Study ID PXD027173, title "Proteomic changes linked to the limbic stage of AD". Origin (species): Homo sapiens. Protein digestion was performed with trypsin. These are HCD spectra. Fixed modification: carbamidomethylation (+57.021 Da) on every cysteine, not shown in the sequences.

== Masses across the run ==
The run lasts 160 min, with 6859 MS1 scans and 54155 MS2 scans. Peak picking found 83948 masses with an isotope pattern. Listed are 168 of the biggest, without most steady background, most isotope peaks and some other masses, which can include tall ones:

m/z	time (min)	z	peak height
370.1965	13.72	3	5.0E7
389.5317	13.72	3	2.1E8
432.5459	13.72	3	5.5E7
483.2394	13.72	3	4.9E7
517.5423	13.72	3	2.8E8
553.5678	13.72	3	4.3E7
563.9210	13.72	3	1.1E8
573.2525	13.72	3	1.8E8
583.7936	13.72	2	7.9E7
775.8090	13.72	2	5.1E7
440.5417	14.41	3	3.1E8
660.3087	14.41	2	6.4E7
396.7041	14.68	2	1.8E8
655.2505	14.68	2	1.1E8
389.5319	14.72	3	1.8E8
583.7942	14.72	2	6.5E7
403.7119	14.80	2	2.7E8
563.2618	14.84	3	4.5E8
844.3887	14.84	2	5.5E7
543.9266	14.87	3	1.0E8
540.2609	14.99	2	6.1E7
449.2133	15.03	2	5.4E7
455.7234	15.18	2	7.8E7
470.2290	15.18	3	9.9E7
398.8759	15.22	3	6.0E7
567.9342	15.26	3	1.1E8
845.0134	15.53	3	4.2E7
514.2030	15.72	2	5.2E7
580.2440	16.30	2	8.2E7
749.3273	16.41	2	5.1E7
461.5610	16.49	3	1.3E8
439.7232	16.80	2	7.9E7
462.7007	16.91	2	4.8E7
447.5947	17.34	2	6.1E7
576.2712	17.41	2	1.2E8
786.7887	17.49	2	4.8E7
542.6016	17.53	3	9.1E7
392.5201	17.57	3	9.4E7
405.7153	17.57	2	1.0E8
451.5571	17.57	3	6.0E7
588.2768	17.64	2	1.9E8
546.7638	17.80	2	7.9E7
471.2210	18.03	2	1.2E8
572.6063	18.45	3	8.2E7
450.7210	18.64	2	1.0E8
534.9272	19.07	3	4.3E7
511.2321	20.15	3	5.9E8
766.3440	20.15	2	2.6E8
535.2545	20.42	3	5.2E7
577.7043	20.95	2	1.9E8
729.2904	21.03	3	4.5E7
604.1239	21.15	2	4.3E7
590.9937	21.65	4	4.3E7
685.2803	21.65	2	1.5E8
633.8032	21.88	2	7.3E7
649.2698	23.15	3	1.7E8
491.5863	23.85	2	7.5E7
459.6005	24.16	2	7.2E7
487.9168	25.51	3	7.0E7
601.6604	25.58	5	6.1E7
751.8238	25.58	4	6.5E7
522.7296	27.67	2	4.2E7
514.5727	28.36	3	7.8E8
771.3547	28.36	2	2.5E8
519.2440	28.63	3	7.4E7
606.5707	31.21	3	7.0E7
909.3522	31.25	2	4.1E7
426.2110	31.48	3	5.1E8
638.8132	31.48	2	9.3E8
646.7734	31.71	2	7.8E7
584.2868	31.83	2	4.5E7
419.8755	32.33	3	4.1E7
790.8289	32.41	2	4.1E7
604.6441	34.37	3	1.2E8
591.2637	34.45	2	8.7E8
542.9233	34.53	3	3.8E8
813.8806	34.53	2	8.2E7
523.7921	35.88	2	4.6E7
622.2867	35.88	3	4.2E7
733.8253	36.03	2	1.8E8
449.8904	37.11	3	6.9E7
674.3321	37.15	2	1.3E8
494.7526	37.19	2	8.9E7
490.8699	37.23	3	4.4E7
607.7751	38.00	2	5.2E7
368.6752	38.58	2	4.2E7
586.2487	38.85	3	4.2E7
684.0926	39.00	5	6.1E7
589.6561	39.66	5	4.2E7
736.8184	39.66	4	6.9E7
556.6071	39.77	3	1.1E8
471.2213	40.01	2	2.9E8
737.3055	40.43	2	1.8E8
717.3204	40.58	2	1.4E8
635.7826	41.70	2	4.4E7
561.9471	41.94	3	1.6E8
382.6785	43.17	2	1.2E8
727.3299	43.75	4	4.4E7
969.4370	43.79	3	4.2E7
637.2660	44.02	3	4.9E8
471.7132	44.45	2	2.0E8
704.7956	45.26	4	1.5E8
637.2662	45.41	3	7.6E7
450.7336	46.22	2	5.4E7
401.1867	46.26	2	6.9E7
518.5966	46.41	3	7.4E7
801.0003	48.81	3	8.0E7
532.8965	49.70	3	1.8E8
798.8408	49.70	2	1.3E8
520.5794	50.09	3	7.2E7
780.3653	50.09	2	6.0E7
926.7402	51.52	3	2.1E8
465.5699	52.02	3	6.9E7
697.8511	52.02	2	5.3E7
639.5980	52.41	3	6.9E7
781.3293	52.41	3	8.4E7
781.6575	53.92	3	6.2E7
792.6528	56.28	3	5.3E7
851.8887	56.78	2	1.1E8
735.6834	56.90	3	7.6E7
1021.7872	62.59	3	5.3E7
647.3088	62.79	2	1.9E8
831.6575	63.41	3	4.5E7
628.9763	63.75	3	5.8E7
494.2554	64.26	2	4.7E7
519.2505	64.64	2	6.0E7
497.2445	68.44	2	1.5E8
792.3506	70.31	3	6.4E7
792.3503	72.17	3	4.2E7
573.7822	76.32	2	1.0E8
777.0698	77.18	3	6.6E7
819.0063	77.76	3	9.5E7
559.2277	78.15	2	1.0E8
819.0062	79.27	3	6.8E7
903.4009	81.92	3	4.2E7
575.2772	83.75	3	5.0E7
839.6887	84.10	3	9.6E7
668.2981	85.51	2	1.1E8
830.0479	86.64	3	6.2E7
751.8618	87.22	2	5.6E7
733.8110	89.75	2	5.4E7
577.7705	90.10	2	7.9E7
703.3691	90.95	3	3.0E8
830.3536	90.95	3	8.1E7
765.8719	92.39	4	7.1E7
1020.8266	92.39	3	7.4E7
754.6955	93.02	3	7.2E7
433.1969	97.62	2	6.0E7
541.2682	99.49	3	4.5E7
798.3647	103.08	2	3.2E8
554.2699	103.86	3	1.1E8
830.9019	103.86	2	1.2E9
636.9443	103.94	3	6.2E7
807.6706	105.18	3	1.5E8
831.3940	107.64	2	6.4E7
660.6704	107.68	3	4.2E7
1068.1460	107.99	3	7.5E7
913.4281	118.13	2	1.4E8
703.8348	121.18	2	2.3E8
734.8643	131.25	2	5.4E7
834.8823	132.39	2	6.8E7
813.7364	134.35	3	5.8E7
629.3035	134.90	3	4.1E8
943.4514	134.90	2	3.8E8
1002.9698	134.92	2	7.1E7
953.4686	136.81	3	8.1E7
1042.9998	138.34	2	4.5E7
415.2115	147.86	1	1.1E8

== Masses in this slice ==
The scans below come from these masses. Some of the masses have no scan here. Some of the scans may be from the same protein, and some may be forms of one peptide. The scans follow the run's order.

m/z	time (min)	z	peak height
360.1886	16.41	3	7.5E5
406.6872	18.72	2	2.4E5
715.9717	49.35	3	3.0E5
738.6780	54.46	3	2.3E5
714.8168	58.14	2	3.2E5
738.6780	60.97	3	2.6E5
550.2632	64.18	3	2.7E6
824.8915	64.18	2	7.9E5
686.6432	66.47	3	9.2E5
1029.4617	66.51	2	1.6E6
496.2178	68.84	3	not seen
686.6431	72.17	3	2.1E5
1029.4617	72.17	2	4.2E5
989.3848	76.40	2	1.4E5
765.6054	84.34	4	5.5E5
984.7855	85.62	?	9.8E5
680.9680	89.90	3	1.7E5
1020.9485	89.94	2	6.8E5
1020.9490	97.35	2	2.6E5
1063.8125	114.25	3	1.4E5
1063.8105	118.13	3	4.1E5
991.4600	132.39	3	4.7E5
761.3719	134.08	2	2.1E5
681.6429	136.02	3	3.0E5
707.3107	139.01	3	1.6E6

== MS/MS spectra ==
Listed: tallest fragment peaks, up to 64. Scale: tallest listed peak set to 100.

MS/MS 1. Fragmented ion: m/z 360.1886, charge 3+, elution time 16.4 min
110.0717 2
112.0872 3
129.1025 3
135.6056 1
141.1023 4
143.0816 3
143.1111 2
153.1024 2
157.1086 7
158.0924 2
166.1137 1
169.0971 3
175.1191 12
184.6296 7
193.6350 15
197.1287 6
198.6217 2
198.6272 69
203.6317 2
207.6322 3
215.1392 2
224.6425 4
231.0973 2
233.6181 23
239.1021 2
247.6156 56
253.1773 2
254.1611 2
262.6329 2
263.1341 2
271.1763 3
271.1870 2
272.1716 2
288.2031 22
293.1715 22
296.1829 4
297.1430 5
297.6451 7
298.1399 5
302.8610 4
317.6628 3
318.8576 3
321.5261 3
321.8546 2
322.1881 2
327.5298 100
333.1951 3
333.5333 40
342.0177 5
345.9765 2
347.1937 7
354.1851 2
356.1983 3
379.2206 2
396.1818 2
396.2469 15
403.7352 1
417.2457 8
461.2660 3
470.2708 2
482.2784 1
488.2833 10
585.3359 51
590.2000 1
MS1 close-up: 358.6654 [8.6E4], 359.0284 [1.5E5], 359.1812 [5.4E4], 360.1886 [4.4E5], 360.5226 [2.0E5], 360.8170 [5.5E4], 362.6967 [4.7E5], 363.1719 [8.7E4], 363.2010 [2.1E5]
Best hit: RRT(+79.97)PAEIR 99%
From: DnaJ homolog subfamily C member 11 (DNAJC11, Q9NVH1)
Annotated peaks: [(175.1191, "y1 +R"), (288.2031, "y2 +I"), (417.2457, "y3 +E"), (488.2833, "y4 +A"), (585.3359, "y5 +P"), (293.1715, "y5++"), (157.1086, "b2++ +RR"), (247.6156, "b3++ +T(+79.97)"), (396.1818, "b6++ +PAE"), (158.0924, "y1-NH3"), (271.1763, "y2-NH3"), (470.2708, "y4-H2O"), (296.1829, "b2-NH3"), (396.2469, "b3-H3PO4"), (198.6272, "b3-H3PO4++"), (239.1021, "b3-NH3++"), (347.1937, "b6-H3PO4++"), (403.7352, "b7-H3PO4++"), (327.5298, "parent-H3PO4+++"), (354.1851, "parent-H2O+++"), (141.1023, "int PA-CO"), (169.0971, "int PA"), (298.1399, "int PAE"), (112.0872, "immonium R-NH3")]

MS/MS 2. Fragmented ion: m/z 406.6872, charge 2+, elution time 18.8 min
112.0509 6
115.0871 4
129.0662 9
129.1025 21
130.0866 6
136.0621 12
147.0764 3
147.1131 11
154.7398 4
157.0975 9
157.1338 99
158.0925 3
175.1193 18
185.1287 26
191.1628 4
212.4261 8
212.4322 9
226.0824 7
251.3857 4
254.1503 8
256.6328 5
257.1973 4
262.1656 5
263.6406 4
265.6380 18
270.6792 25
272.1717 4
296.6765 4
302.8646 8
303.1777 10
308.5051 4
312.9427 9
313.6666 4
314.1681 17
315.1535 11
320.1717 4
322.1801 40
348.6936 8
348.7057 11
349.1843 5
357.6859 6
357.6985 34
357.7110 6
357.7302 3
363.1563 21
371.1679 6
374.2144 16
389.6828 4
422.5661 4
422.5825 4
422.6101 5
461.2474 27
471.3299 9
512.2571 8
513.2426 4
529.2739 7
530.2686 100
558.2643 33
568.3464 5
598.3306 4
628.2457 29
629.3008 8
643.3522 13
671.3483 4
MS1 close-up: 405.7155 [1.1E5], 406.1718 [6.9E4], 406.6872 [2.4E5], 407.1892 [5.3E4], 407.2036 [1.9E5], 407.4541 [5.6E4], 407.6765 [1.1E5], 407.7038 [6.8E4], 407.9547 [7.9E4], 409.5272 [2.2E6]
Best hit: ALS(+79.97)SAQR 99%
From: Isoform 2 of Atlastin-2 (ATL2, Q8NHH9-2) (or a close relative)
Annotated peaks: [(175.1193, "y1 +R"), (303.1777, "y2 +Q"), (374.2144, "y3 +A"), (461.2474, "y4 +S"), (628.2457, "y5 +S(+79.97)"), (371.1679, "y6++ +L"), (185.1287, "b2 +AL"), (158.0925, "y1-NH3"), (530.2686, "y5-H3PO4"), (265.6380, "y5-H3PO4++"), (643.3522, "y6-H3PO4"), (322.1801, "y6-H3PO4++"), (254.1503, "b3-H3PO4"), (157.1338, "a2"), (357.6985, "parent-H3PO4++")]

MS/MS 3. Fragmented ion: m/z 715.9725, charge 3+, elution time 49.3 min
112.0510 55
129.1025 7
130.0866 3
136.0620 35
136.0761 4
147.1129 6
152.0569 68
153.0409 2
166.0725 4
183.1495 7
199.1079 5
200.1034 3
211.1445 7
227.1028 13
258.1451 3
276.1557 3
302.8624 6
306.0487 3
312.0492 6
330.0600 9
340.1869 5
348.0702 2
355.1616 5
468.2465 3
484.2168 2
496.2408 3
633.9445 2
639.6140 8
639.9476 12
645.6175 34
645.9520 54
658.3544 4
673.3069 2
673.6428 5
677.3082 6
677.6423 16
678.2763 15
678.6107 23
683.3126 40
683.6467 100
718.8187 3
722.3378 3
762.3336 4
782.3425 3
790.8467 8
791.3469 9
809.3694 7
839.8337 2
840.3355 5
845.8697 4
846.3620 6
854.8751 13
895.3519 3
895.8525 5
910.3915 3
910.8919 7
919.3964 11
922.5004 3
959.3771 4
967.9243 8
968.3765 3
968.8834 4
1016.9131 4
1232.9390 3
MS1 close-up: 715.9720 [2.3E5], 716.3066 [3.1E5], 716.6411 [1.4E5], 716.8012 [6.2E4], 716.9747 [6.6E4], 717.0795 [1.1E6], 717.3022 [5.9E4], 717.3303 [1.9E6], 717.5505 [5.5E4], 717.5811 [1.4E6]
Best hit: LPEQGSSSRAEDS(+79.97)PEGYEK 40%; alternatively LPEQGSS(+79.97)SRAEDSPEGYEK 30%; alternatively LPEQGSSS(+79.97)RAEDSPEGYEK 25%
From: Receptor-type tyrosine-protein phosphatase-like N (PTPRN, Q16849)
Annotated peaks (best match): [(147.1129, "y1 +K"), (276.1557, "y2 +E"), (496.2408, "y4 +GY"), (722.3378, "y6 +PE"), (839.8337, "y15++"), (968.3765, "y17++ +EQ"), (1016.9131, "y18++ +P"), (678.2763, "y18+++"), (211.1445, "b2 +LP"), (340.1869, "b3 +E"), (468.2465, "b4 +Q"), (129.1025, "y1-H2O"), (130.0866, "y1-NH3"), (258.1451, "y2-H2O"), (718.8187, "y13-H3PO4++"), (762.3336, "y14-H3PO4++"), (790.8467, "y15-H3PO4++"), (854.8751, "y16-H3PO4++"), (895.3519, "y16-NH3++"), (919.3964, "y17-H3PO4++"), (959.3771, "y17-H2O++"), (967.9243, "y18-H3PO4++"), (183.1495, "a2"), (683.3126, "parent-H3PO4+++"), (355.1616, "int PEQ"), (136.0761, "immonium Y"), (678.6107, "y18+++ iso1"), (791.3469, "y15-H3PO4++ iso1"), (895.8525, "y16-NH3++ iso1"), (968.8834, "y17++ iso1")]

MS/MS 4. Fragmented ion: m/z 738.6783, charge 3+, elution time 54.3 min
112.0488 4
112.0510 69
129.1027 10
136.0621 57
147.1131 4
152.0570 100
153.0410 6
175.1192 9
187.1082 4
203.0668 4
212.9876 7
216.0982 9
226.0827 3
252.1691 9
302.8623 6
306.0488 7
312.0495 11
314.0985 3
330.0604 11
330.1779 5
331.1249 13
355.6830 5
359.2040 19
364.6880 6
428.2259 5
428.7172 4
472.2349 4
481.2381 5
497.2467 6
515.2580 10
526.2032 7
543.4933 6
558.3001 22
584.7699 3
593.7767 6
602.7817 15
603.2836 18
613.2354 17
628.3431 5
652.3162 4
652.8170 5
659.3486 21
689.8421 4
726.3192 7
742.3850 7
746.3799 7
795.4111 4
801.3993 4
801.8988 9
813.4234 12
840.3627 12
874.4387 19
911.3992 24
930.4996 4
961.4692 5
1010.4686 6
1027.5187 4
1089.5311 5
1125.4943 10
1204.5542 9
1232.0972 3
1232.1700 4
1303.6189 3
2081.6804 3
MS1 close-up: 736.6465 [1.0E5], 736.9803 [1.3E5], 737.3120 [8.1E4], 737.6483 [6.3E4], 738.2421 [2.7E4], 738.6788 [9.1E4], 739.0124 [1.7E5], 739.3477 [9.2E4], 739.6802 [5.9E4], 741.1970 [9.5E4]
Best hit: RQSSVTSQSQDVANLSS(+79.97)PSR 98%
From: Isoform WA of Plasma membrane calcium-transporting ATPase 2 (ATP2B2, Q01814-2) (or a close relative)
Annotated peaks: [(175.1192, "y1 +R"), (359.2040, "y3 +PS"), (526.2032, "y4 +S(+79.97)"), (613.2354, "y5 +S"), (726.3192, "y6 +L"), (840.3627, "y7 +N"), (911.3992, "y8 +A"), (1010.4686, "y9 +V"), (1125.4943, "y10 +D"), (558.3001, "b5"), (659.3486, "b6 +T"), (330.1779, "b6++"), (746.3799, "b7 +S"), (874.4387, "b8 +Q"), (961.4692, "b9 +S"), (481.2381, "b9++"), (1089.5311, "b10 +Q"), (1204.5542, "b11 +D"), (602.7817, "b11++"), (1303.6189, "b12 +V"), (652.3162, "b12++"), (801.3993, "b15++ +ANL"), (428.2259, "y4-H3PO4"), (515.2580, "y5-H3PO4"), (628.3431, "y6-H3PO4"), (742.3850, "y7-H3PO4"), (813.4234, "y8-H3PO4"), (1027.5187, "y10-H3PO4"), (364.6880, "b7-H2O++"), (428.7172, "b8-H2O++"), (472.2349, "b9-H2O++"), (593.7767, "b11-H2O++"), (187.1082, "int SV"), (216.0982, "int QS"), (331.1249, "int SQD"), (603.2836, "b11++ iso1"), (652.8170, "b12++ iso1")]

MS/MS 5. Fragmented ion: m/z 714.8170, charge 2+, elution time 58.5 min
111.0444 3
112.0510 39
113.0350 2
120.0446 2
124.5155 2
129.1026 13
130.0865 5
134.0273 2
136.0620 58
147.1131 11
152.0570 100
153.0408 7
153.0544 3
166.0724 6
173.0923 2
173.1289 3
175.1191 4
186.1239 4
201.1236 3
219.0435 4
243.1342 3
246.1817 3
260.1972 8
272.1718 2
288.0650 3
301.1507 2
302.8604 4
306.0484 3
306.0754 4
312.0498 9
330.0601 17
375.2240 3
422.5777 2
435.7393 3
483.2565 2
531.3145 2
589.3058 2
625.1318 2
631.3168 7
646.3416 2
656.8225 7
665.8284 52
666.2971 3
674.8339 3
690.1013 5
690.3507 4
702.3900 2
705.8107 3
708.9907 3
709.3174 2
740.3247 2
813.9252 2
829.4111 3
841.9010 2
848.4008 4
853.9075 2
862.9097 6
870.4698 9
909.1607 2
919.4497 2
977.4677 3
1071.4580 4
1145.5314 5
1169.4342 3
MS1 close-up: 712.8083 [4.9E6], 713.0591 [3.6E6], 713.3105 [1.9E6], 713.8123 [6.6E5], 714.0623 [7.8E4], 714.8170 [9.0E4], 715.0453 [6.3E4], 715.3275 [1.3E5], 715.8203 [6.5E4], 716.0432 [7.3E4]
Best hit: GKDS(+79.97)LSDDGVDLK 98%
From: Tyrosine-protein kinase Lyn (LYN, P07948)
Annotated peaks: [(147.1131, "y1 +K"), (260.1972, "y2 +L"), (375.2240, "y3 +D"), (531.3145, "y5 +GV"), (646.3416, "y6 +D"), (848.4008, "y8 +SD"), (186.1239, "b2 +GK"), (301.1507, "b3 +D"), (1169.4342, "b11"), (129.1026, "y1-H2O"), (130.0865, "y1-NH3"), (1145.5314, "y11-H3PO4"), (483.2565, "b5-H3PO4"), (1071.4580, "b11-H3PO4"), (665.8284, "parent-H3PO4++"), (705.8107, "parent-H2O++")]

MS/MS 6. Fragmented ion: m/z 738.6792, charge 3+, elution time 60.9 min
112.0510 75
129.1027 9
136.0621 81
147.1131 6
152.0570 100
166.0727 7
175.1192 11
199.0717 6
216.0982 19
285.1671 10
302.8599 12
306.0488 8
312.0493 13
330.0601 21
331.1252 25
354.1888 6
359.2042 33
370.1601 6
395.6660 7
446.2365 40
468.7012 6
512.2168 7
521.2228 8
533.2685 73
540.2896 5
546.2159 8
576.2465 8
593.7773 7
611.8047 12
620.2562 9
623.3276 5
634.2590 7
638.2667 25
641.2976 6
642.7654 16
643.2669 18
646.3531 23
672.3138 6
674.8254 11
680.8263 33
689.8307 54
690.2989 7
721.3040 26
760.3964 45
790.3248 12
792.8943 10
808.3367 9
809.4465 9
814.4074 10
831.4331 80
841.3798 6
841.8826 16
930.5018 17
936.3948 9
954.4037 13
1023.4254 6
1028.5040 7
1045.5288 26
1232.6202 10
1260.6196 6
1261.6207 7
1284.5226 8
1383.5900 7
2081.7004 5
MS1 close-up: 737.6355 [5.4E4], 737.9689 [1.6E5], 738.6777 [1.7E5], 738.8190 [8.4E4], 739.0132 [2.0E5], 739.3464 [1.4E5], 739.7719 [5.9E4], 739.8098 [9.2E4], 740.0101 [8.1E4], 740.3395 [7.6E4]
Best hit: RQS(+79.97)SVTSQSQDVANLSSPSR 85%; alternatively RQSS(+79.97)VTSQSQDVANLSSPSR 15%
From: Isoform WA of Plasma membrane calcium-transporting ATPase 2 (ATP2B2, Q01814-2) (or a close relative)
Annotated peaks (best match): [(175.1192, "y1 +R"), (359.2042, "y3 +PS"), (446.2365, "y4 +S"), (533.2685, "y5 +S"), (646.3531, "y6 +L"), (760.3964, "y7 +N"), (831.4331, "y8 +A"), (930.5018, "y9 +V"), (1045.5288, "y10 +D"), (1260.6196, "y12 +SQ"), (285.1671, "b2 +RQ"), (638.2667, "b5 +S(+79.97)SV"), (370.1601, "b6++ +T"), (954.4037, "b8 +SQ"), (521.2228, "b9++ +S"), (1284.5226, "b11 +QD"), (642.7654, "b11++"), (1383.5900, "b12 +V"), (841.3798, "b15++ +ANL"), (814.4074, "y8-NH3"), (1028.5040, "y10-NH3"), (354.1888, "b3-H3PO4"), (540.2896, "b5-H3PO4"), (620.2562, "b5-H2O"), (721.3040, "b6-H2O"), (808.3367, "b7-H2O"), (936.3948, "b8-H2O"), (468.7012, "b8-H2O++"), (1023.4254, "b9-H2O"), (512.2168, "b9-H2O++"), (576.2465, "b10-H2O++"), (593.7773, "b11-H3PO4++"), (216.0982, "int SQ"), (331.1252, "int SQD"), (643.2669, "b11++ iso1"), (1261.6207, "y12 iso1")]

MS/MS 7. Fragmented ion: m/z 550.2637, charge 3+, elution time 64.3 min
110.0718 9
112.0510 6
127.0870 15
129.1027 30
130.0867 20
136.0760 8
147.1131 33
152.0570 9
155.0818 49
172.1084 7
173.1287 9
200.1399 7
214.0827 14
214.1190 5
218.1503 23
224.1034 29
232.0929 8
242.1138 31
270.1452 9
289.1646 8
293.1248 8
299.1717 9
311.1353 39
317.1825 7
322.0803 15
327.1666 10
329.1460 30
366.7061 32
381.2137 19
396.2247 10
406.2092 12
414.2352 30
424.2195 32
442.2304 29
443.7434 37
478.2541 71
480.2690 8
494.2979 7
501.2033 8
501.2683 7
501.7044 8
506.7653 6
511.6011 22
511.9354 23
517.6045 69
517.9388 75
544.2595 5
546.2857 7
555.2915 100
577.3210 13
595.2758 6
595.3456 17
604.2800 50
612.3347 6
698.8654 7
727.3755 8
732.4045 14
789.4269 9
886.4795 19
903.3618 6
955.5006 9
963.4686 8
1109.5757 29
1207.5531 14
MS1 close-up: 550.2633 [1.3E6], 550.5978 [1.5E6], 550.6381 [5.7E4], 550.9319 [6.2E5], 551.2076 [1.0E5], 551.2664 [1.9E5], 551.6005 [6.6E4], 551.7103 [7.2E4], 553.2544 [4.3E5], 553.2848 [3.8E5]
Best hit: PGSSIPGS(+79.97)PGHTIYAK 99%
From: Actin-binding LIM protein 1 (ABLIM1, O14639)
Annotated peaks: [(147.1131, "y1 +K"), (218.1503, "y2 +A"), (381.2137, "y3 +Y"), (494.2979, "y4 +I"), (595.3456, "y5 +T"), (732.4045, "y6 +H"), (366.7061, "y6++"), (789.4269, "y7 +G"), (886.4795, "y8 +P"), (443.7434, "y8++"), (1207.5531, "y11 +PGS(+79.97)"), (604.2800, "y11++"), (155.0818, "b2 +PG"), (242.1138, "b3 +S"), (329.1460, "b4 +S"), (442.2304, "b5 +I"), (129.1027, "y1-H2O"), (130.0867, "y1-NH3"), (200.1399, "y2-H2O"), (955.5006, "y9-H3PO4"), (478.2541, "y9-H3PO4++"), (506.7653, "y10-H3PO4++"), (1109.5757, "y11-H3PO4"), (555.2915, "y11-H3PO4++"), (595.2758, "y11-H2O++"), (698.8654, "y14-H3PO4++"), (727.3755, "y15-H3PO4++"), (224.1034, "b3-H2O"), (311.1353, "b4-H2O"), (424.2195, "b5-H2O"), (127.0870, "a2"), (214.1190, "a3"), (414.2352, "a5"), (517.6045, "parent-H3PO4+++"), (544.2595, "parent-H2O+++"), (214.0827, "int GSS-H2O"), (232.0929, "int GSS"), (322.0803, "int PGS(+79.97)"), (110.0718, "immonium H"), (136.0760, "immonium Y"), (517.9388, "parent-H3PO4+++ iso1")]

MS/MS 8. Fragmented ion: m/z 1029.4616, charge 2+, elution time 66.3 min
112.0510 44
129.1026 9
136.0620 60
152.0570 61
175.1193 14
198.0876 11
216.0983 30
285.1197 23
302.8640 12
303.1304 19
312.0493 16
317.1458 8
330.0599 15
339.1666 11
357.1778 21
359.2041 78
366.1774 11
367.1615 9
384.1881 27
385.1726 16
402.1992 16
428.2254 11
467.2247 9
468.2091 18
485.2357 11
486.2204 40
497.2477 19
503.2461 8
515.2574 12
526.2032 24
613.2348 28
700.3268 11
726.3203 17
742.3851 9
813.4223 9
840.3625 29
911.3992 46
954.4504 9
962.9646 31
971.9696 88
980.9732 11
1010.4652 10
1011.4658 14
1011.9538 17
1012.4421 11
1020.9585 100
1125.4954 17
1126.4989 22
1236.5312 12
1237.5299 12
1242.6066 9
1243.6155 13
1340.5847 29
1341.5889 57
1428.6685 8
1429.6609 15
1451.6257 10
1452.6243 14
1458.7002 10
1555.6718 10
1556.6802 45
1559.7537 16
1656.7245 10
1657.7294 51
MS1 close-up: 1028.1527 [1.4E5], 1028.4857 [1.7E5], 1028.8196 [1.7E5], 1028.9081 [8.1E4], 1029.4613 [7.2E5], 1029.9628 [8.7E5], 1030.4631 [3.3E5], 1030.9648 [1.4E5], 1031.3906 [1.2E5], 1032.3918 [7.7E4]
Compared with scan 4, the neutral mass is about 156.10 Da lighter. The peaks in common include that scan's y3, y4, y5, y6, y7, y8, y9 and y10. Shifted by that mass: scan 4's b5 to 402.1992 (b4 here), b6 to 503.2461 (b5 here).
Best hit: QSSVTSQSQDVANLSS(+79.97)PSR 98%
From: Isoform WA of Plasma membrane calcium-transporting ATPase 2 (ATP2B2, Q01814-2) (or a close relative)
Annotated peaks: [(175.1193, "y1 +R"), (359.2041, "y3 +PS"), (526.2032, "y4 +S(+79.97)"), (613.2348, "y5 +S"), (726.3203, "y6 +L"), (840.3625, "y7 +N"), (911.3992, "y8 +A"), (1010.4652, "y9 +V"), (1125.4954, "y10 +D"), (1340.5847, "y12 +SQ"), (1555.6718, "y14 +SQ"), (1656.7245, "y15 +T"), (216.0983, "b2 +QS"), (303.1304, "b3 +S"), (402.1992, "b4 +V"), (503.2461, "b5 +T"), (428.2254, "y4-H3PO4"), (515.2574, "y5-H3PO4"), (742.3851, "y7-H3PO4"), (813.4223, "y8-H3PO4"), (1236.5312, "y11-NH3"), (1242.6066, "y12-H3PO4"), (1451.6257, "y13-NH3"), (198.0876, "b2-H2O"), (285.1197, "b3-H2O"), (384.1881, "b4-H2O"), (385.1726, "b4-NH3"), (485.2357, "b5-H2O"), (486.2204, "b5-NH3"), (700.3268, "b7-H2O"), (1428.6685, "b14-NH3"), (317.1458, "int TSQ"), (1126.4989, "y10 iso1"), (1237.5299, "y11-NH3 iso1"), (1243.6155, "y12-H3PO4 iso1"), (1452.6243, "y13-NH3 iso1")]

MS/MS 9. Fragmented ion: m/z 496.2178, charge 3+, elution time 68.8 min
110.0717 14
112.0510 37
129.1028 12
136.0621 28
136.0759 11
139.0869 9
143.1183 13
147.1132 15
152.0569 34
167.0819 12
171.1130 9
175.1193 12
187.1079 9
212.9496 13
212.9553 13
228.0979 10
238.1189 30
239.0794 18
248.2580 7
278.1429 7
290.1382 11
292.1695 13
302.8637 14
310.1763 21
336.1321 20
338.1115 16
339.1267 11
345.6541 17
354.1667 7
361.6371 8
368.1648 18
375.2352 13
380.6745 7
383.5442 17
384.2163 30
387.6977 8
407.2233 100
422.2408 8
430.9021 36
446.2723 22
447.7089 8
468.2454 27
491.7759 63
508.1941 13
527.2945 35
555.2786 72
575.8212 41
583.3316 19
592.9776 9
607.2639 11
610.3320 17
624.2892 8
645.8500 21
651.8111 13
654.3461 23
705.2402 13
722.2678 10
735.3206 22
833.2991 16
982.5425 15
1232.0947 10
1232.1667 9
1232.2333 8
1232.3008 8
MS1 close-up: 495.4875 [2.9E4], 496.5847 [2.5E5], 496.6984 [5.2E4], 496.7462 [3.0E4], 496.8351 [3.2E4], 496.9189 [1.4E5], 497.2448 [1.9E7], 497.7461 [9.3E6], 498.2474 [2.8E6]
Best hit: S(+79.97)WHDVQVSSAYK 99%
From: Isoform 3 of Tumor protein D54 (TPD52L2, O43399-3) (or a close relative)
Annotated peaks: [(147.1132, "y1 +K"), (310.1763, "y2 +Y"), (468.2454, "y4 +SA"), (555.2786, "y5 +S"), (278.1429, "y5++"), (654.3461, "y6 +V"), (705.2402, "b5"), (833.2991, "b6 +Q"), (129.1028, "y1-H2O"), (651.8111, "y11-NH3++"), (508.1941, "b4-H3PO4"), (607.2639, "b5-H3PO4"), (735.3206, "b6-H3PO4"), (368.1648, "b6-H3PO4++"), (110.0717, "immonium H"), (136.0759, "immonium Y")]

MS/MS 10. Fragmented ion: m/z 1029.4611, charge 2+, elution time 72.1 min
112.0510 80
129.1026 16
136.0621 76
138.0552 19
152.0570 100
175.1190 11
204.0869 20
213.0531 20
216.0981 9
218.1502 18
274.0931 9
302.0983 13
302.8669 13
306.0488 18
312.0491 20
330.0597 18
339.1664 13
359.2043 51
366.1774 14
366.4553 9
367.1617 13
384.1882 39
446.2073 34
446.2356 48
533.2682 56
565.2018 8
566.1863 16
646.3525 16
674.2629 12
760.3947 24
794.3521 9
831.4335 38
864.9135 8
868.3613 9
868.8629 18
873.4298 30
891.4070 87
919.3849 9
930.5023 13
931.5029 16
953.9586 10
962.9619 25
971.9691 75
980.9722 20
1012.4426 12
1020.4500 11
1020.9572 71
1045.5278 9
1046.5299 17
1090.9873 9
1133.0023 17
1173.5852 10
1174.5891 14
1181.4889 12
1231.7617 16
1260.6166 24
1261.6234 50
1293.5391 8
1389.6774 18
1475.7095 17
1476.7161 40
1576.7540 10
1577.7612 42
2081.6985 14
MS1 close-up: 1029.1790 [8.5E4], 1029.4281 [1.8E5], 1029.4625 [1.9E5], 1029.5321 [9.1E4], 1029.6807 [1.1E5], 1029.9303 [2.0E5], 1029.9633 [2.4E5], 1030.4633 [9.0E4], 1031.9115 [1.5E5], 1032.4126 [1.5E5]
Same precursor as scan 8, but 6 min later. A modification may sit on another residue here, which would move the fragments between the two sites. Shared peaks include scan 8's b2, y1 and y3.
Best hit: QSS(+79.97)VTSQSQDVANLSSPSR 95%
From: Isoform WA of Plasma membrane calcium-transporting ATPase 2 (ATP2B2, Q01814-2) (or a close relative)
Annotated peaks: [(175.1190, "y1 +R"), (359.2043, "y3 +PS"), (446.2356, "y4 +S"), (533.2682, "y5 +S"), (646.3525, "y6 +L"), (760.3947, "y7 +N"), (831.4335, "y8 +A"), (930.5023, "y9 +V"), (1045.5278, "y10 +D"), (1173.5852, "y11 +Q"), (1260.6166, "y12 +S"), (1475.7095, "y14 +SQ"), (1576.7540, "y15 +T"), (216.0981, "b2 +QS"), (384.1882, "b4-H3PO4"), (565.2018, "b5-H2O"), (566.1863, "b5-NH3"), (1020.4500, "parent-H2O++"), (1020.9572, "parent-NH3++"), (1174.5891, "y11 iso1")]

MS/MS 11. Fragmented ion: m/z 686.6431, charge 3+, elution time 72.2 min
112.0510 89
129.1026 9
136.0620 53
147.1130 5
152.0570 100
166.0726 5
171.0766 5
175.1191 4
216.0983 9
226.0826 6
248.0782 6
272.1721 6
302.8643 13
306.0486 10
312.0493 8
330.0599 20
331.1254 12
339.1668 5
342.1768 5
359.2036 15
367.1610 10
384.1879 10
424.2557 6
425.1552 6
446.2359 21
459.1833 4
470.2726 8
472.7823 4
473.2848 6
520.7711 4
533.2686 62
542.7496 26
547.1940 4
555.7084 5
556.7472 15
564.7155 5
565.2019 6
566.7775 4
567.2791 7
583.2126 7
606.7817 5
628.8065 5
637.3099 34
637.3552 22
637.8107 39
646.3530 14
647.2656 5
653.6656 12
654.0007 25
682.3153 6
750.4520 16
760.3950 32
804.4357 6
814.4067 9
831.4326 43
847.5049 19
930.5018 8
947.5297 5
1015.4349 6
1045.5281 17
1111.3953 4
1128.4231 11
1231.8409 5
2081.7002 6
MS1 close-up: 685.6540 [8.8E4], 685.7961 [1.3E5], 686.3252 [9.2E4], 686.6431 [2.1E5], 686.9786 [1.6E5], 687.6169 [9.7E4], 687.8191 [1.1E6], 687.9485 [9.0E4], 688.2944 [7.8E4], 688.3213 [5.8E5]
Same neutral mass as scan 10, in a different charge state and at about the same time. Recurring here: scan 10's y3, y4, y5, y6, y7, y8, y9 and y10.
Best hit: QSS(+79.97)VTSQSQDVANLSSPSR 80%; alternatively QSSVT(+79.97)SQSQDVANLSSPSR 5%; alternatively QS(+79.97)SVTSQSQDVANLSSPSR 5%
From: Isoform WA of Plasma membrane calcium-transporting ATPase 2 (ATP2B2, Q01814-2) (or a close relative)
Annotated peaks (best match): [(175.1191, "y1 +R"), (359.2036, "y3 +PS"), (446.2359, "y4 +S"), (533.2686, "y5 +S"), (646.3530, "y6 +L"), (760.3950, "y7 +N"), (831.4326, "y8 +A"), (930.5018, "y9 +V"), (1045.5281, "y10 +D"), (216.0983, "b2 +QS"), (583.2126, "b5 +S(+79.97)VT"), (1128.4231, "b10"), (342.1768, "y3-NH3"), (814.4067, "y8-NH3"), (384.1879, "b4-H3PO4"), (565.2019, "b5-H2O"), (1111.3953, "b10-NH3"), (331.1254, "int SQD"), (459.1833, "int QSQD")]

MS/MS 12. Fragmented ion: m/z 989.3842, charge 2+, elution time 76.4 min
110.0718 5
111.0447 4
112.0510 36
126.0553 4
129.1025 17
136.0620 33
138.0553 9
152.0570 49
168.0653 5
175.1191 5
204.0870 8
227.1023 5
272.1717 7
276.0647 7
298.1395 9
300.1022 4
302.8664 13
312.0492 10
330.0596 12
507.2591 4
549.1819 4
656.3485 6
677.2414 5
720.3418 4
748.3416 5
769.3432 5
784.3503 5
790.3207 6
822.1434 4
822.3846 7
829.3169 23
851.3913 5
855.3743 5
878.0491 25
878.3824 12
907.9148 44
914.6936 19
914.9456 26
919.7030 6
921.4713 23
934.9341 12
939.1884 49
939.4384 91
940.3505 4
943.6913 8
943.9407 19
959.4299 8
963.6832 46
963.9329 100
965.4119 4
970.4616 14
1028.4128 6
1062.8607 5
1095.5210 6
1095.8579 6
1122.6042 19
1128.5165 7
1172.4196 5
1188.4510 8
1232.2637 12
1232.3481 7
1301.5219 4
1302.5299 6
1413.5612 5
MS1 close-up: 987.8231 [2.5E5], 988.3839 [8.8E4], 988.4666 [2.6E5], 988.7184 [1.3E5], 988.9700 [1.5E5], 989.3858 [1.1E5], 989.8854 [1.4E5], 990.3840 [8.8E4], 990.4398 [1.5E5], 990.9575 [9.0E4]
Best hit: DCLCQLCAQPM(+15.99)SSS(+79.97)PK 55%; alternatively DCLCQLCAQPM(+15.99)SS(+79.97)SPK 20%; alternatively DCLCQLCAQPM(+15.99)S(+79.97)SSPK 10%
From: Actin-binding LIM protein 1 (ABLIM1, O14639)
Annotated peaks (best match): [(829.3169, "y7"), (1028.4128, "y9 +AQ"), (1188.4510, "y10 +C"), (1301.5219, "y11 +L"), (276.0647, "b2 +DC"), (549.1819, "b4 +LC"), (677.2414, "b5 +Q"), (790.3207, "b6 +L"), (129.1025, "y1-H2O"), (940.3505, "y8-NH3"), (1302.5299, "y11 iso1")]

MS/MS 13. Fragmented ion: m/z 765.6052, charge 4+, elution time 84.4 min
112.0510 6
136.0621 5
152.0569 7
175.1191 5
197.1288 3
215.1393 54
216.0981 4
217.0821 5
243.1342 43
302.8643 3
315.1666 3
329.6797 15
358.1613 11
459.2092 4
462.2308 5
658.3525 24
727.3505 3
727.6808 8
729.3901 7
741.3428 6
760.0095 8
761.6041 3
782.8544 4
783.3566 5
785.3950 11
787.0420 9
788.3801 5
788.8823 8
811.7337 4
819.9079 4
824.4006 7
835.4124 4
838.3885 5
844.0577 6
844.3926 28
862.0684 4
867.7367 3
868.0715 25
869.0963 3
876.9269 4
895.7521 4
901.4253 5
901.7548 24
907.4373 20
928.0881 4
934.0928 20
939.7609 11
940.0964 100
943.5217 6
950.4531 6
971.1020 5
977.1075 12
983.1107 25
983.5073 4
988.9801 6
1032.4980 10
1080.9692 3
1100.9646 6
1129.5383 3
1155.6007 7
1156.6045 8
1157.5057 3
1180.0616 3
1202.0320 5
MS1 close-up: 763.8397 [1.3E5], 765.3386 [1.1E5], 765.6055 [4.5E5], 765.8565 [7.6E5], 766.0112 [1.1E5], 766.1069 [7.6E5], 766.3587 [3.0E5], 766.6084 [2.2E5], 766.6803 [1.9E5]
Best hit: LEDTAGDTGHSSLEAPRS(+79.97)PDTLAPVASER 80%; alternatively anything else 20%
From: CBP80/20-dependent translation initiation factor (CTIF, O43310), if the peptide is right
Annotated peaks: [(175.1191, "y1 +R"), (462.2308, "y4 +ASE"), (658.3525, "y6 +PV"), (329.6797, "y6++"), (729.3901, "y7 +A"), (943.5217, "y9 +TL"), (1155.6007, "y11 +PD"), (788.3801, "y14++ +PRS(+79.97)"), (844.0577, "y24+++"), (867.7367, "y25+++ +A"), (901.4253, "y26+++ +T"), (939.7609, "y27+++ +D"), (243.1342, "b2 +LE"), (358.1613, "b3 +D"), (459.2092, "b4 +T"), (1100.9646, "b21-NH3++"), (1157.5057, "b22-NH3++"), (215.1393, "a2"), (788.8823, "y14++ iso1"), (1156.6045, "y11 iso1")]

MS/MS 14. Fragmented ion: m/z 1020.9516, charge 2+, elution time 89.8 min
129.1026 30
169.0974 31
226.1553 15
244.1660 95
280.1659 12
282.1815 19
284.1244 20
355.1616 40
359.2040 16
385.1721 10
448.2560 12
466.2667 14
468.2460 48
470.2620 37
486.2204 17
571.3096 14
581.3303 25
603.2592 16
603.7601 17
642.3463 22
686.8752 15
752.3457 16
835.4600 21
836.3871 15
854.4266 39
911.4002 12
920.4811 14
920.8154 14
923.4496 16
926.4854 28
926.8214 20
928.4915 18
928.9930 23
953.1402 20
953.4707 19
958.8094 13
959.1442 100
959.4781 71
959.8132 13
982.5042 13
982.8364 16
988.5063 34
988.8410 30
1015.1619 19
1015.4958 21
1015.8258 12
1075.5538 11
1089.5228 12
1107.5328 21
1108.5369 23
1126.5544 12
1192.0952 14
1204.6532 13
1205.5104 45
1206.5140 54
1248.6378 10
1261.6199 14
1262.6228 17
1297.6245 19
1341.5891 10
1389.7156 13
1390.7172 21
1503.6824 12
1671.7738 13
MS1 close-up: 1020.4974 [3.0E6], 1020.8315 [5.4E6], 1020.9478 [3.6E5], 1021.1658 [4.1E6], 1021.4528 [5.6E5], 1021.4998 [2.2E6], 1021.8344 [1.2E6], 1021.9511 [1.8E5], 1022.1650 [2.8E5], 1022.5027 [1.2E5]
Best hit: (-17.03)-QSSVTSQSQDVANLSS(+79.97)PSR 45%; alternatively (-17.03)-QSSVTSQSQDVANLS(+79.97)SPSR 10%; alternatively anything else 45%
From: Isoform WA of Plasma membrane calcium-transporting ATPase 2 (ATP2B2, Q01814-2) (or a close relative), if the peptide is right
Annotated peaks (best match): [(359.2040, "y3 +PSR"), (911.4002, "y8"), (385.1721, "b4"), (486.2204, "b5 +T")]

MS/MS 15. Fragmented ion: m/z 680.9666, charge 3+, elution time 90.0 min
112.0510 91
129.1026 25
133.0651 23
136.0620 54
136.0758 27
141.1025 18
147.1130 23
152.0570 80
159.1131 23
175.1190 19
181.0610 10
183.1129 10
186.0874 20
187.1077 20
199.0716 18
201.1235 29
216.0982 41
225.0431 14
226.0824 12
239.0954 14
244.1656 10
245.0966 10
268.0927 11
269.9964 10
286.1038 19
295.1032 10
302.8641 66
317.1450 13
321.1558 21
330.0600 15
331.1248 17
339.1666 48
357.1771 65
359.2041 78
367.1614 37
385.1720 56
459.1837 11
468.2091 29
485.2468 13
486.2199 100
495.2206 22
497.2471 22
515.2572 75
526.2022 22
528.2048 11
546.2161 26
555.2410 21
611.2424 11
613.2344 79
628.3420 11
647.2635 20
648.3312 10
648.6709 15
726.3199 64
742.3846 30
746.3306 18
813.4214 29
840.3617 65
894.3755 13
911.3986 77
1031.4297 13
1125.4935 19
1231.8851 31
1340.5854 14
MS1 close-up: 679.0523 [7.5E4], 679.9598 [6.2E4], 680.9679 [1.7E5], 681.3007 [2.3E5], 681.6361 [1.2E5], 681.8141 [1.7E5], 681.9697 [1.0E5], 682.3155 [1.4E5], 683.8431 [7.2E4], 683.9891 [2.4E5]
Compared with scan 10, the neutral mass is about 17.03 Da lighter. Shared peaks include scan 10's y1 and y3. Shifted by that mass: scan 10's b2 to 199.0716.
Best hit: (-17.03)-QSSVTSQSQDVANLSS(+79.97)PSR 98%
From: Isoform WA of Plasma membrane calcium-transporting ATPase 2 (ATP2B2, Q01814-2) (or a close relative)
Annotated peaks: [(175.1190, "y1 +R"), (359.2041, "y3 +PS"), (526.2022, "y4 +S(+79.97)"), (613.2344, "y5 +S"), (726.3199, "y6 +L"), (840.3617, "y7 +N"), (911.3986, "y8 +A"), (1125.4935, "y10 +DV"), (1340.5854, "y12 +SQ"), (199.0716, "b2 +(-17.03)-QS"), (286.1038, "b3 +S"), (385.1720, "b4 +V"), (486.2199, "b5 +T"), (1031.4297, "b10"), (515.2572, "y5-H3PO4"), (628.3420, "y6-H3PO4"), (742.3846, "y7-H3PO4"), (813.4214, "y8-H3PO4"), (894.3755, "y8-NH3"), (181.0610, "b2-H2O"), (268.0927, "b3-H2O"), (367.1614, "b4-H2O"), (468.2091, "b5-H2O"), (555.2410, "b6-H2O"), (357.1771, "a4"), (159.1131, "int SV-CO"), (183.1129, "int VT-H2O"), (186.0874, "int AN"), (187.1077, "int SV"), (201.1235, "int VT"), (216.0982, "int SQ"), (317.1450, "int TSQ"), (331.1248, "int SQD"), (459.1837, "int QSQD")]

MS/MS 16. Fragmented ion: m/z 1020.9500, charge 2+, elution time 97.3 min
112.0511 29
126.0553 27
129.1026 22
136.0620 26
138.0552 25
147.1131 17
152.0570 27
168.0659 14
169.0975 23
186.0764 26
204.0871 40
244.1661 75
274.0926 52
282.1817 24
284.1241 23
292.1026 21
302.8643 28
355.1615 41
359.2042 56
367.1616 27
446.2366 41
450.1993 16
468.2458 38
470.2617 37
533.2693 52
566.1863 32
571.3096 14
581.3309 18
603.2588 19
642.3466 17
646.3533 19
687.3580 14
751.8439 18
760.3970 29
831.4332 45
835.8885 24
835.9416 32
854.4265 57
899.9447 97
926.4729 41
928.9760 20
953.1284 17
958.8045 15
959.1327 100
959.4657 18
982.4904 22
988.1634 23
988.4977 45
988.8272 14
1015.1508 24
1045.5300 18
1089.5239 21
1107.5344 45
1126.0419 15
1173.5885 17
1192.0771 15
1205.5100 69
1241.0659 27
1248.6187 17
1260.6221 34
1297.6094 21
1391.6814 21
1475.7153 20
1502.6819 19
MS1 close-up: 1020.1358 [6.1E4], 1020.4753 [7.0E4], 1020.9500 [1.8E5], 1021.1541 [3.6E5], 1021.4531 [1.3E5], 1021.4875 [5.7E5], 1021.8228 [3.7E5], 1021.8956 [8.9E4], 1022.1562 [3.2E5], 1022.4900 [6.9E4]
Relative to scan 10, the neutral mass is about 17.02 Da lighter. Shared peaks include scan 10's y5, y6, y7, y8, y10, y11, y12 and y14.
Best hit: (-17.03)-QSS(+79.97)VTSQSQDVANLSSPSR 50%; alternatively (-17.03)-QSSVT(+79.97)SQSQDVANLSSPSR 25%; alternatively (-17.03)-QS(+79.97)SVTSQSQDVANLSSPSR 20%
From: Isoform WA of Plasma membrane calcium-transporting ATPase 2 (ATP2B2, Q01814-2) (or a close relative)
Annotated peaks (best match): [(359.2042, "y3 +PSR"), (446.2366, "y4 +S"), (533.2693, "y5 +S"), (646.3533, "y6 +L"), (760.3970, "y7 +N"), (831.4332, "y8 +A"), (1045.5300, "y10 +DV"), (1173.5885, "y11 +Q"), (1260.6221, "y12 +S"), (1475.7153, "y14 +SQ"), (566.1863, "b5"), (367.1616, "b4-H3PO4")]

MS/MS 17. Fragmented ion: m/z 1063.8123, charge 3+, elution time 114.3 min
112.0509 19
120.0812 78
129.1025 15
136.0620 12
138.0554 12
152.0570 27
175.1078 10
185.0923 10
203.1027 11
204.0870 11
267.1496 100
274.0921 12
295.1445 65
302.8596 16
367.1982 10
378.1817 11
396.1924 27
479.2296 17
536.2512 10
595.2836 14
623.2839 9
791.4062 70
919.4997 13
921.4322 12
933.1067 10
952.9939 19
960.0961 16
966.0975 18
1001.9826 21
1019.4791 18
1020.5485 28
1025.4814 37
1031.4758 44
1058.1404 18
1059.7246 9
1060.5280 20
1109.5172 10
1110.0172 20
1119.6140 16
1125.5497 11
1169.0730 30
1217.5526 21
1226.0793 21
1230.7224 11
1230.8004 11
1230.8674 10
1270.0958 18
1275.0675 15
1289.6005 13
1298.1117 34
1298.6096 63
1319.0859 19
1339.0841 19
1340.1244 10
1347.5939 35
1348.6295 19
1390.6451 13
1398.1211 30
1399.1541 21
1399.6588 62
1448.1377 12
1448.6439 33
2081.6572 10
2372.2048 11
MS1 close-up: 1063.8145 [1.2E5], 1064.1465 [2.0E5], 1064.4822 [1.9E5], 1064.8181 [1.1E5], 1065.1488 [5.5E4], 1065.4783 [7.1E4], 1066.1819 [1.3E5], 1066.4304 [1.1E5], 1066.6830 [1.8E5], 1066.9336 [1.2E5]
Best hit: FFTTGSDSESESSLS(+79.97)GEELVTKPVGGNYGK 45%; alternatively FFTTGSDSESESS(+79.97)LSGEELVTKPVGGNYGK 20%; alternatively FFTTGSDSES(+79.97)ESSLSGEELVTKPVGGNYGK 15%; alternatively FFTTGSDSESES(+79.97)SLSGEELVTKPVGGNYGK 10%
From: Eukaryotic translation initiation factor 3 subunit C-like protein (EIF3CL, B5ME19) (or a close relative)
Annotated peaks (best match): [(367.1982, "y3 +YGK"), (595.2836, "y6 +GGN"), (791.4062, "y8 +PV"), (919.4997, "y9 +K"), (1020.5485, "y10 +T"), (1119.6140, "y11 +V"), (1109.5172, "y21++"), (1217.5526, "y23++ +SE"), (1275.0675, "y24++ +D"), (1448.1377, "y28++"), (295.1445, "b2 +FF"), (396.1924, "b3 +T"), (129.1025, "y1-H2O"), (1060.5280, "y21-H3PO4++"), (1226.0793, "y24-H3PO4++"), (1298.1117, "y26-H3PO4++"), (1348.6295, "y27-H3PO4++"), (1399.1541, "y28-H3PO4++"), (378.1817, "b3-H2O"), (479.2296, "b4-H2O"), (536.2512, "b5-H2O"), (623.2839, "b6-H2O"), (267.1496, "a2"), (1058.1404, "parent-NH3+++"), (175.1078, "int TT-CO"), (185.0923, "int TT-H2O"), (203.1027, "int TT"), (120.0812, "immonium F"), (1110.0172, "y21++ iso1"), (1298.6096, "y26-H3PO4++ iso1"), (1399.6588, "y28-H3PO4++ iso1"), (1448.6439, "y28++ iso1")]

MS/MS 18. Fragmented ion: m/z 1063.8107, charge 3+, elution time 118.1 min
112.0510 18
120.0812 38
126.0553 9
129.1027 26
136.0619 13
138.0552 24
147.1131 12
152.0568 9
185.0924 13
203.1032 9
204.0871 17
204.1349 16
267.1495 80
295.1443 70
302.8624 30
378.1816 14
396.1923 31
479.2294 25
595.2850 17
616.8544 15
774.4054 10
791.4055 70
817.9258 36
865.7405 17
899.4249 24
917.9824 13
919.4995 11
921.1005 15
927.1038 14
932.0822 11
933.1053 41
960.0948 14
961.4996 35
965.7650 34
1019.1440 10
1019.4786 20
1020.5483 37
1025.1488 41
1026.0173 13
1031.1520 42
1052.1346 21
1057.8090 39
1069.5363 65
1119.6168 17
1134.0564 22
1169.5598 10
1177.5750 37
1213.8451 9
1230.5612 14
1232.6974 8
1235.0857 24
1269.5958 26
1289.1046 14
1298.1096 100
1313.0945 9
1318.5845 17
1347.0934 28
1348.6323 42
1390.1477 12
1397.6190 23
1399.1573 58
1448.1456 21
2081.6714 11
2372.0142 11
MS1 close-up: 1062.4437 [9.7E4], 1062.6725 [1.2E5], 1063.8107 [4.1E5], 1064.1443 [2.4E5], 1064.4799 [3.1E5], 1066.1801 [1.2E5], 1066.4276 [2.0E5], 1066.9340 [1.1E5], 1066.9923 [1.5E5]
Best hit: FFTTGS(+79.97)DSESESSLSGEELVTKPVGGNYGK 95%
From: Eukaryotic translation initiation factor 3 subunit C-like protein (EIF3CL, B5ME19) (or a close relative)
Annotated peaks: [(147.1131, "y1 +K"), (204.1349, "y2 +G"), (595.2850, "y6"), (791.4055, "y8 +PV"), (919.4995, "y9 +K"), (1020.5483, "y10 +T"), (1119.6168, "y11 +V"), (1232.6974, "y12 +L"), (616.8544, "y12++"), (774.4054, "y15++ +GEE"), (817.9258, "y16++ +S"), (917.9824, "y18++ +SL"), (961.4996, "y19++ +S"), (1026.0173, "y20++ +E"), (1069.5363, "y21++ +S"), (1134.0564, "y22++ +E"), (1177.5750, "y23++ +S"), (1235.0857, "y24++ +D"), (1318.5845, "y25++ +S(+79.97)"), (1347.0934, "y26++ +G"), (1397.6190, "y27++ +T"), (932.0822, "y27+++"), (1448.1456, "y28++ +T"), (965.7650, "y28+++"), (295.1443, "b2 +FF"), (396.1923, "b3 +T"), (129.1027, "y1-H2O"), (1269.5958, "y25-H3PO4++"), (1298.1096, "y26-H3PO4++"), (1348.6323, "y27-H3PO4++"), (1399.1573, "y28-H3PO4++"), (378.1816, "b3-H2O"), (479.2294, "b4-H2O"), (267.1495, "a2"), (1031.1520, "parent-H3PO4+++"), (1057.8090, "parent-H2O+++"), (185.0924, "int TT-H2O"), (203.1032, "int TT"), (120.0812, "immonium F")]

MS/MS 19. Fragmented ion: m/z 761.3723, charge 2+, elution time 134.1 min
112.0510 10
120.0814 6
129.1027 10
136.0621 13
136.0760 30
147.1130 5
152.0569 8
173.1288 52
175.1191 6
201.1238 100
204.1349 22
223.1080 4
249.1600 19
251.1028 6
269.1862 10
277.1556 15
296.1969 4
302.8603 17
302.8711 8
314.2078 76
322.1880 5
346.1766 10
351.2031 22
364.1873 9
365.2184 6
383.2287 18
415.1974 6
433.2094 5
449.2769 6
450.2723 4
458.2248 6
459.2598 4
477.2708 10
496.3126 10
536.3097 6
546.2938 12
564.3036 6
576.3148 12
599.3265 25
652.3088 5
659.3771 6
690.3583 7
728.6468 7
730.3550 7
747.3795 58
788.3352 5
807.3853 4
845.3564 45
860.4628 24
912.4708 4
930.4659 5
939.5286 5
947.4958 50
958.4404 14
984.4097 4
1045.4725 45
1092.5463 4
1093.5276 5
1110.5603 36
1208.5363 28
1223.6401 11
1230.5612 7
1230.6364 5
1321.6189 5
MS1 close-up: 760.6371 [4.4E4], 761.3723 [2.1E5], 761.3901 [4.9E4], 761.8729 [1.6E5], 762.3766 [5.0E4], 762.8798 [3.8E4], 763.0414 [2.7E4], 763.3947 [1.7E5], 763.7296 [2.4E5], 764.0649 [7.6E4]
Best hit: SLLYSIGNGS(+79.97)VFGK 99%
From: Malate dehydrogenase, cytoplasmic (MDH1, P40925)
Annotated peaks: [(147.1130, "y1 +K"), (204.1349, "y2 +G"), (351.2031, "y3 +F"), (450.2723, "y4 +V"), (788.3352, "y7 +NGS(+79.97)"), (845.3564, "y8 +G"), (958.4404, "y9 +I"), (1045.4725, "y10 +S"), (1208.5363, "y11 +Y"), (1321.6189, "y12 +L"), (201.1238, "b2 +SL"), (314.2078, "b3 +L"), (477.2708, "b4 +Y"), (564.3036, "b5 +S"), (129.1027, "y1-H2O"), (576.3148, "y6-H3PO4"), (690.3583, "y7-H3PO4"), (747.3795, "y8-H3PO4"), (860.4628, "y9-H3PO4"), (947.4958, "y10-H3PO4"), (1110.5603, "y11-H3PO4"), (1223.6401, "y12-H3PO4"), (652.3088, "y12-H2O++"), (296.1969, "b3-H2O"), (459.2598, "b4-H2O"), (546.2938, "b5-H2O"), (659.3771, "b6-H2O"), (173.1288, "a2"), (449.2769, "a4"), (536.3097, "a5"), (223.1080, "int YS-CO"), (249.1600, "int LY-CO"), (251.1028, "int YS"), (277.1556, "int LY"), (346.1766, "int LYS-H2O"), (364.1873, "int LYS"), (120.0814, "immonium F"), (136.0760, "immonium Y")]

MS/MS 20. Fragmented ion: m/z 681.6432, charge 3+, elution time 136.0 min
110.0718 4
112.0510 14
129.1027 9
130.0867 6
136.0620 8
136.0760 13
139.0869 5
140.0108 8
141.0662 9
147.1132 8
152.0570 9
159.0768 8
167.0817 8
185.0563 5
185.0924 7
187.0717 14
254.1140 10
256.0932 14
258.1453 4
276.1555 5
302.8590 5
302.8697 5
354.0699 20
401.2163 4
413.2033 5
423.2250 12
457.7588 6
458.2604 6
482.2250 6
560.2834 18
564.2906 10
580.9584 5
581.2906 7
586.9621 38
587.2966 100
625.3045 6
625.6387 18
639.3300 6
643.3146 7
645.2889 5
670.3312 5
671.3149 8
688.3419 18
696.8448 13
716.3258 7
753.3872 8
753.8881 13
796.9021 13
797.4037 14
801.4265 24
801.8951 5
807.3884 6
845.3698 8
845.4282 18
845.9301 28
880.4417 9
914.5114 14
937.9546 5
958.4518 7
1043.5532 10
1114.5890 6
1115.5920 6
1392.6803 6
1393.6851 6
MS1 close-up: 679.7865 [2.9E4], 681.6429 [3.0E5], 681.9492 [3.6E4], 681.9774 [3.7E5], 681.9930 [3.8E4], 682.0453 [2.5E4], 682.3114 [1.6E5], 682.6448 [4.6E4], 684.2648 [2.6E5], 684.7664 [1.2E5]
Best hit: ADS(+79.97)PSIDYAELLQHFEK 99%
From: Protein VAC14 homolog (VAC14, Q08AM6)
Annotated peaks: [(147.1132, "y1 +K"), (276.1555, "y2 +E"), (423.2250, "y3 +F"), (560.2834, "y4 +H"), (688.3419, "y5 +Q"), (801.4265, "y6 +L"), (401.2163, "y6++"), (914.5114, "y7 +L"), (457.7588, "y7++"), (1043.5532, "y8 +E"), (1114.5890, "y9 +A"), (639.3300, "y10++ +Y"), (1392.6803, "y11 +D"), (696.8448, "y11++"), (753.3872, "y12++ +I"), (796.9021, "y13++ +S"), (845.4282, "y14++ +P"), (187.0717, "b2 +AD"), (354.0699, "b3 +S(+79.97)"), (129.1027, "y1-H2O"), (130.0867, "y1-NH3"), (258.1453, "y2-H2O"), (670.3312, "y5-H2O"), (671.3149, "y5-NH3"), (256.0932, "b3-H3PO4"), (159.0768, "a2"), (167.0817, "int PS-H2O"), (185.0924, "int PS"), (413.2033, "int PSID"), (110.0718, "immonium H"), (136.0760, "immonium Y"), (458.2604, "y7++ iso1"), (753.8881, "y12++ iso1"), (797.4037, "y13++ iso1"), (845.9301, "y14++ iso1"), (1115.5920, "y9 iso1"), (1393.6851, "y11 iso1")]

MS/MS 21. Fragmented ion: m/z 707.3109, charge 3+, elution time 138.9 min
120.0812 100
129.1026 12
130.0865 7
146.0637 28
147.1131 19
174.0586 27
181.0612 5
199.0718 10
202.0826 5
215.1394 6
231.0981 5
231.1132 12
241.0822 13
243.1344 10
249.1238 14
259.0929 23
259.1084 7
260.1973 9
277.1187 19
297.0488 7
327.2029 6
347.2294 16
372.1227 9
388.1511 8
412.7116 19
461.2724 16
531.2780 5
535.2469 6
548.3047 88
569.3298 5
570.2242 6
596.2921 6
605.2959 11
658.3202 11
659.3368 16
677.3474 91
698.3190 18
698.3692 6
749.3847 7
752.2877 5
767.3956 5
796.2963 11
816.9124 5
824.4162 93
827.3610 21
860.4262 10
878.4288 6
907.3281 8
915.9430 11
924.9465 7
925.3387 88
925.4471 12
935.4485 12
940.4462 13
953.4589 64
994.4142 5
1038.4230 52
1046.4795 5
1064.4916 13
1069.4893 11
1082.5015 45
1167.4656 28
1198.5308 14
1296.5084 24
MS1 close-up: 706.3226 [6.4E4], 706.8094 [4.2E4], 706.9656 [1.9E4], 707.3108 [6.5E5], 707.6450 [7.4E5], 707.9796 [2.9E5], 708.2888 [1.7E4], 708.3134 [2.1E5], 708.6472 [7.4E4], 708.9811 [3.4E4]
Best hit: (+42.01)-MES(+79.97)PTKEIEEFESNSLK 55%; alternatively (+42.01)-MESPT(+79.97)KEIEEFESNSLK 40%
From: Dual specificity calcium/calmodulin-dependent 3',5'-cyclic nucleotide phosphodiesterase 1C (PDE1C, Q14123)
Annotated peaks (best match): [(147.1131, "y1 +K"), (260.1973, "y2 +L"), (347.2294, "y3 +S"), (461.2724, "y4 +N"), (548.3047, "y5 +S"), (677.3474, "y6 +E"), (824.4162, "y7 +F"), (412.7116, "y7++"), (953.4589, "y8 +E"), (1082.5015, "y9 +E"), (174.0586, "b1 +(+42.01)-M"), (796.2963, "b6"), (925.3387, "b7 +E"), (1038.4230, "b8 +I"), (1167.4656, "b9 +E"), (1296.5084, "b10 +E"), (129.1026, "y1-H2O"), (130.0865, "y1-NH3"), (531.2780, "y5-NH3"), (659.3368, "y6-H2O"), (935.4485, "y8-H2O"), (1064.4916, "y9-H2O"), (816.9124, "y14-H2O++"), (860.4262, "y15-H3PO4++"), (924.9465, "y16-H3PO4++"), (372.1227, "b3-H3PO4"), (570.2242, "b5-H3PO4"), (698.3190, "b6-H3PO4"), (827.3610, "b7-H3PO4"), (907.3281, "b7-H2O"), (940.4462, "b8-H3PO4"), (1069.4893, "b9-H3PO4"), (535.2469, "b9-H3PO4++"), (1198.5308, "b10-H3PO4"), (146.0637, "a1"), (202.0826, "int SN"), (215.1394, "int EI-CO"), (231.0981, "int EE-CO"), (241.0822, "int EE-H2O"), (243.1344, "int EI"), (249.1238, "int EF-CO"), (259.0929, "int EE"), (259.1084, "int EF-H2O"), (277.1187, "int EF"), (297.0488, "int ES(+79.97)"), (327.2029, "int PTK"), (569.3298, "int PTKEI"), (698.3692, "int PTKEIE"), (120.0812, "immonium F"), (925.4471, "y16-H3PO4++ iso1")]

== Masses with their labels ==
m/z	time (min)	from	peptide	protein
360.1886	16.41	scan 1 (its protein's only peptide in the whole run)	RRT(+79.97)PAEIR	DNAJC11 (rests on one peptide)
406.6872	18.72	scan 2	ALS(+79.97)SAQR	ATL2 (or a close relative)
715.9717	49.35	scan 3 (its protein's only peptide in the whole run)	LPEQGSSSRAEDS(+79.97)PEGYEK (site uncertain)	PTPRN (rests on one peptide)
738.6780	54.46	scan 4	RQSSVTSQSQDVANLSS(+79.97)PSR	ATP2B2 (or a close relative)
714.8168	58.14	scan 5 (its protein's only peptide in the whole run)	GKDS(+79.97)LSDDGVDLK	LYN (rests on one peptide)
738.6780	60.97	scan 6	RQS(+79.97)SVTSQSQDVANLSSPSR (site uncertain)	ATP2B2 (or a close relative)
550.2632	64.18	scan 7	PGSSIPGS(+79.97)PGHTIYAK	ABLIM1
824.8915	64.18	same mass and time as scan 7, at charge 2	PGSSIPGS(+79.97)PGHTIYAK	ABLIM1
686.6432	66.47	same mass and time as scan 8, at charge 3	QSSVTSQSQDVANLSS(+79.97)PSR	ATP2B2 (or a close relative)
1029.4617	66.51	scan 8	QSSVTSQSQDVANLSS(+79.97)PSR	ATP2B2 (or a close relative)
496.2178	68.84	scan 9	S(+79.97)WHDVQVSSAYK	TPD52L2 (or a close relative)
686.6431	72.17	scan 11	QSS(+79.97)VTSQSQDVANLSSPSR (site uncertain)	ATP2B2 (or a close relative)
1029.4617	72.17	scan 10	QSS(+79.97)VTSQSQDVANLSSPSR	ATP2B2 (or a close relative)
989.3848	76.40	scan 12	DCLCQLCAQPM(+15.99)SSS(+79.97)PK (site uncertain)	ABLIM1
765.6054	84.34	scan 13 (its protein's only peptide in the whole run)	LEDTAGDTGHSSLEAPRS(+79.97)PDTLAPVASER (uncertain)	CTIF, if the peptide is right (rests on one peptide)
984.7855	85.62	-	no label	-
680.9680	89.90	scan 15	(-17.03)-QSSVTSQSQDVANLSS(+79.97)PSR	ATP2B2 (or a close relative)
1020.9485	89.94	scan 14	(-17.03)-QSSVTSQSQDVANLSS(+79.97)PSR (only a guess)	ATP2B2 (or a close relative), if the peptide is right
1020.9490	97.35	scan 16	(-17.03)-QSS(+79.97)VTSQSQDVANLSSPSR (site uncertain)	ATP2B2 (or a close relative)
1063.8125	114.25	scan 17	FFTTGSDSESESSLS(+79.97)GEELVTKPVGGNYGK (site uncertain)	EIF3CL (or a close relative)
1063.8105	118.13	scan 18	FFTTGS(+79.97)DSESESSLSGEELVTKPVGGNYGK	EIF3CL (or a close relative)
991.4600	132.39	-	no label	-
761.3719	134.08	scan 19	SLLYSIGNGS(+79.97)VFGK	MDH1
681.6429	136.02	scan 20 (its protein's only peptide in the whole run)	ADS(+79.97)PSIDYAELLQHFEK	VAC14 (rests on one peptide)
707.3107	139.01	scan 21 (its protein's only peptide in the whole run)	(+42.01)-MES(+79.97)PTKEIEEFESNSLK (site uncertain)	PDE1C (rests on one peptide)

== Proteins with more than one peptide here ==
- Scans 4, 6, 8, 10, 11, 15 and 16: 2 peptides of Isoform WA of Plasma membrane calcium-transporting ATPase 2 (ATP2B2, Q01814-2). These scans cover residues 1159-1178 of its 1199 residues. Each could also come from a close relative. Scan 14 may belong here too.
- Scans 7 and 12: 2 peptides of Actin-binding LIM protein 1 (ABLIM1, O14639). These scans cover residues 203-218 and 360-375 of its 778 residues.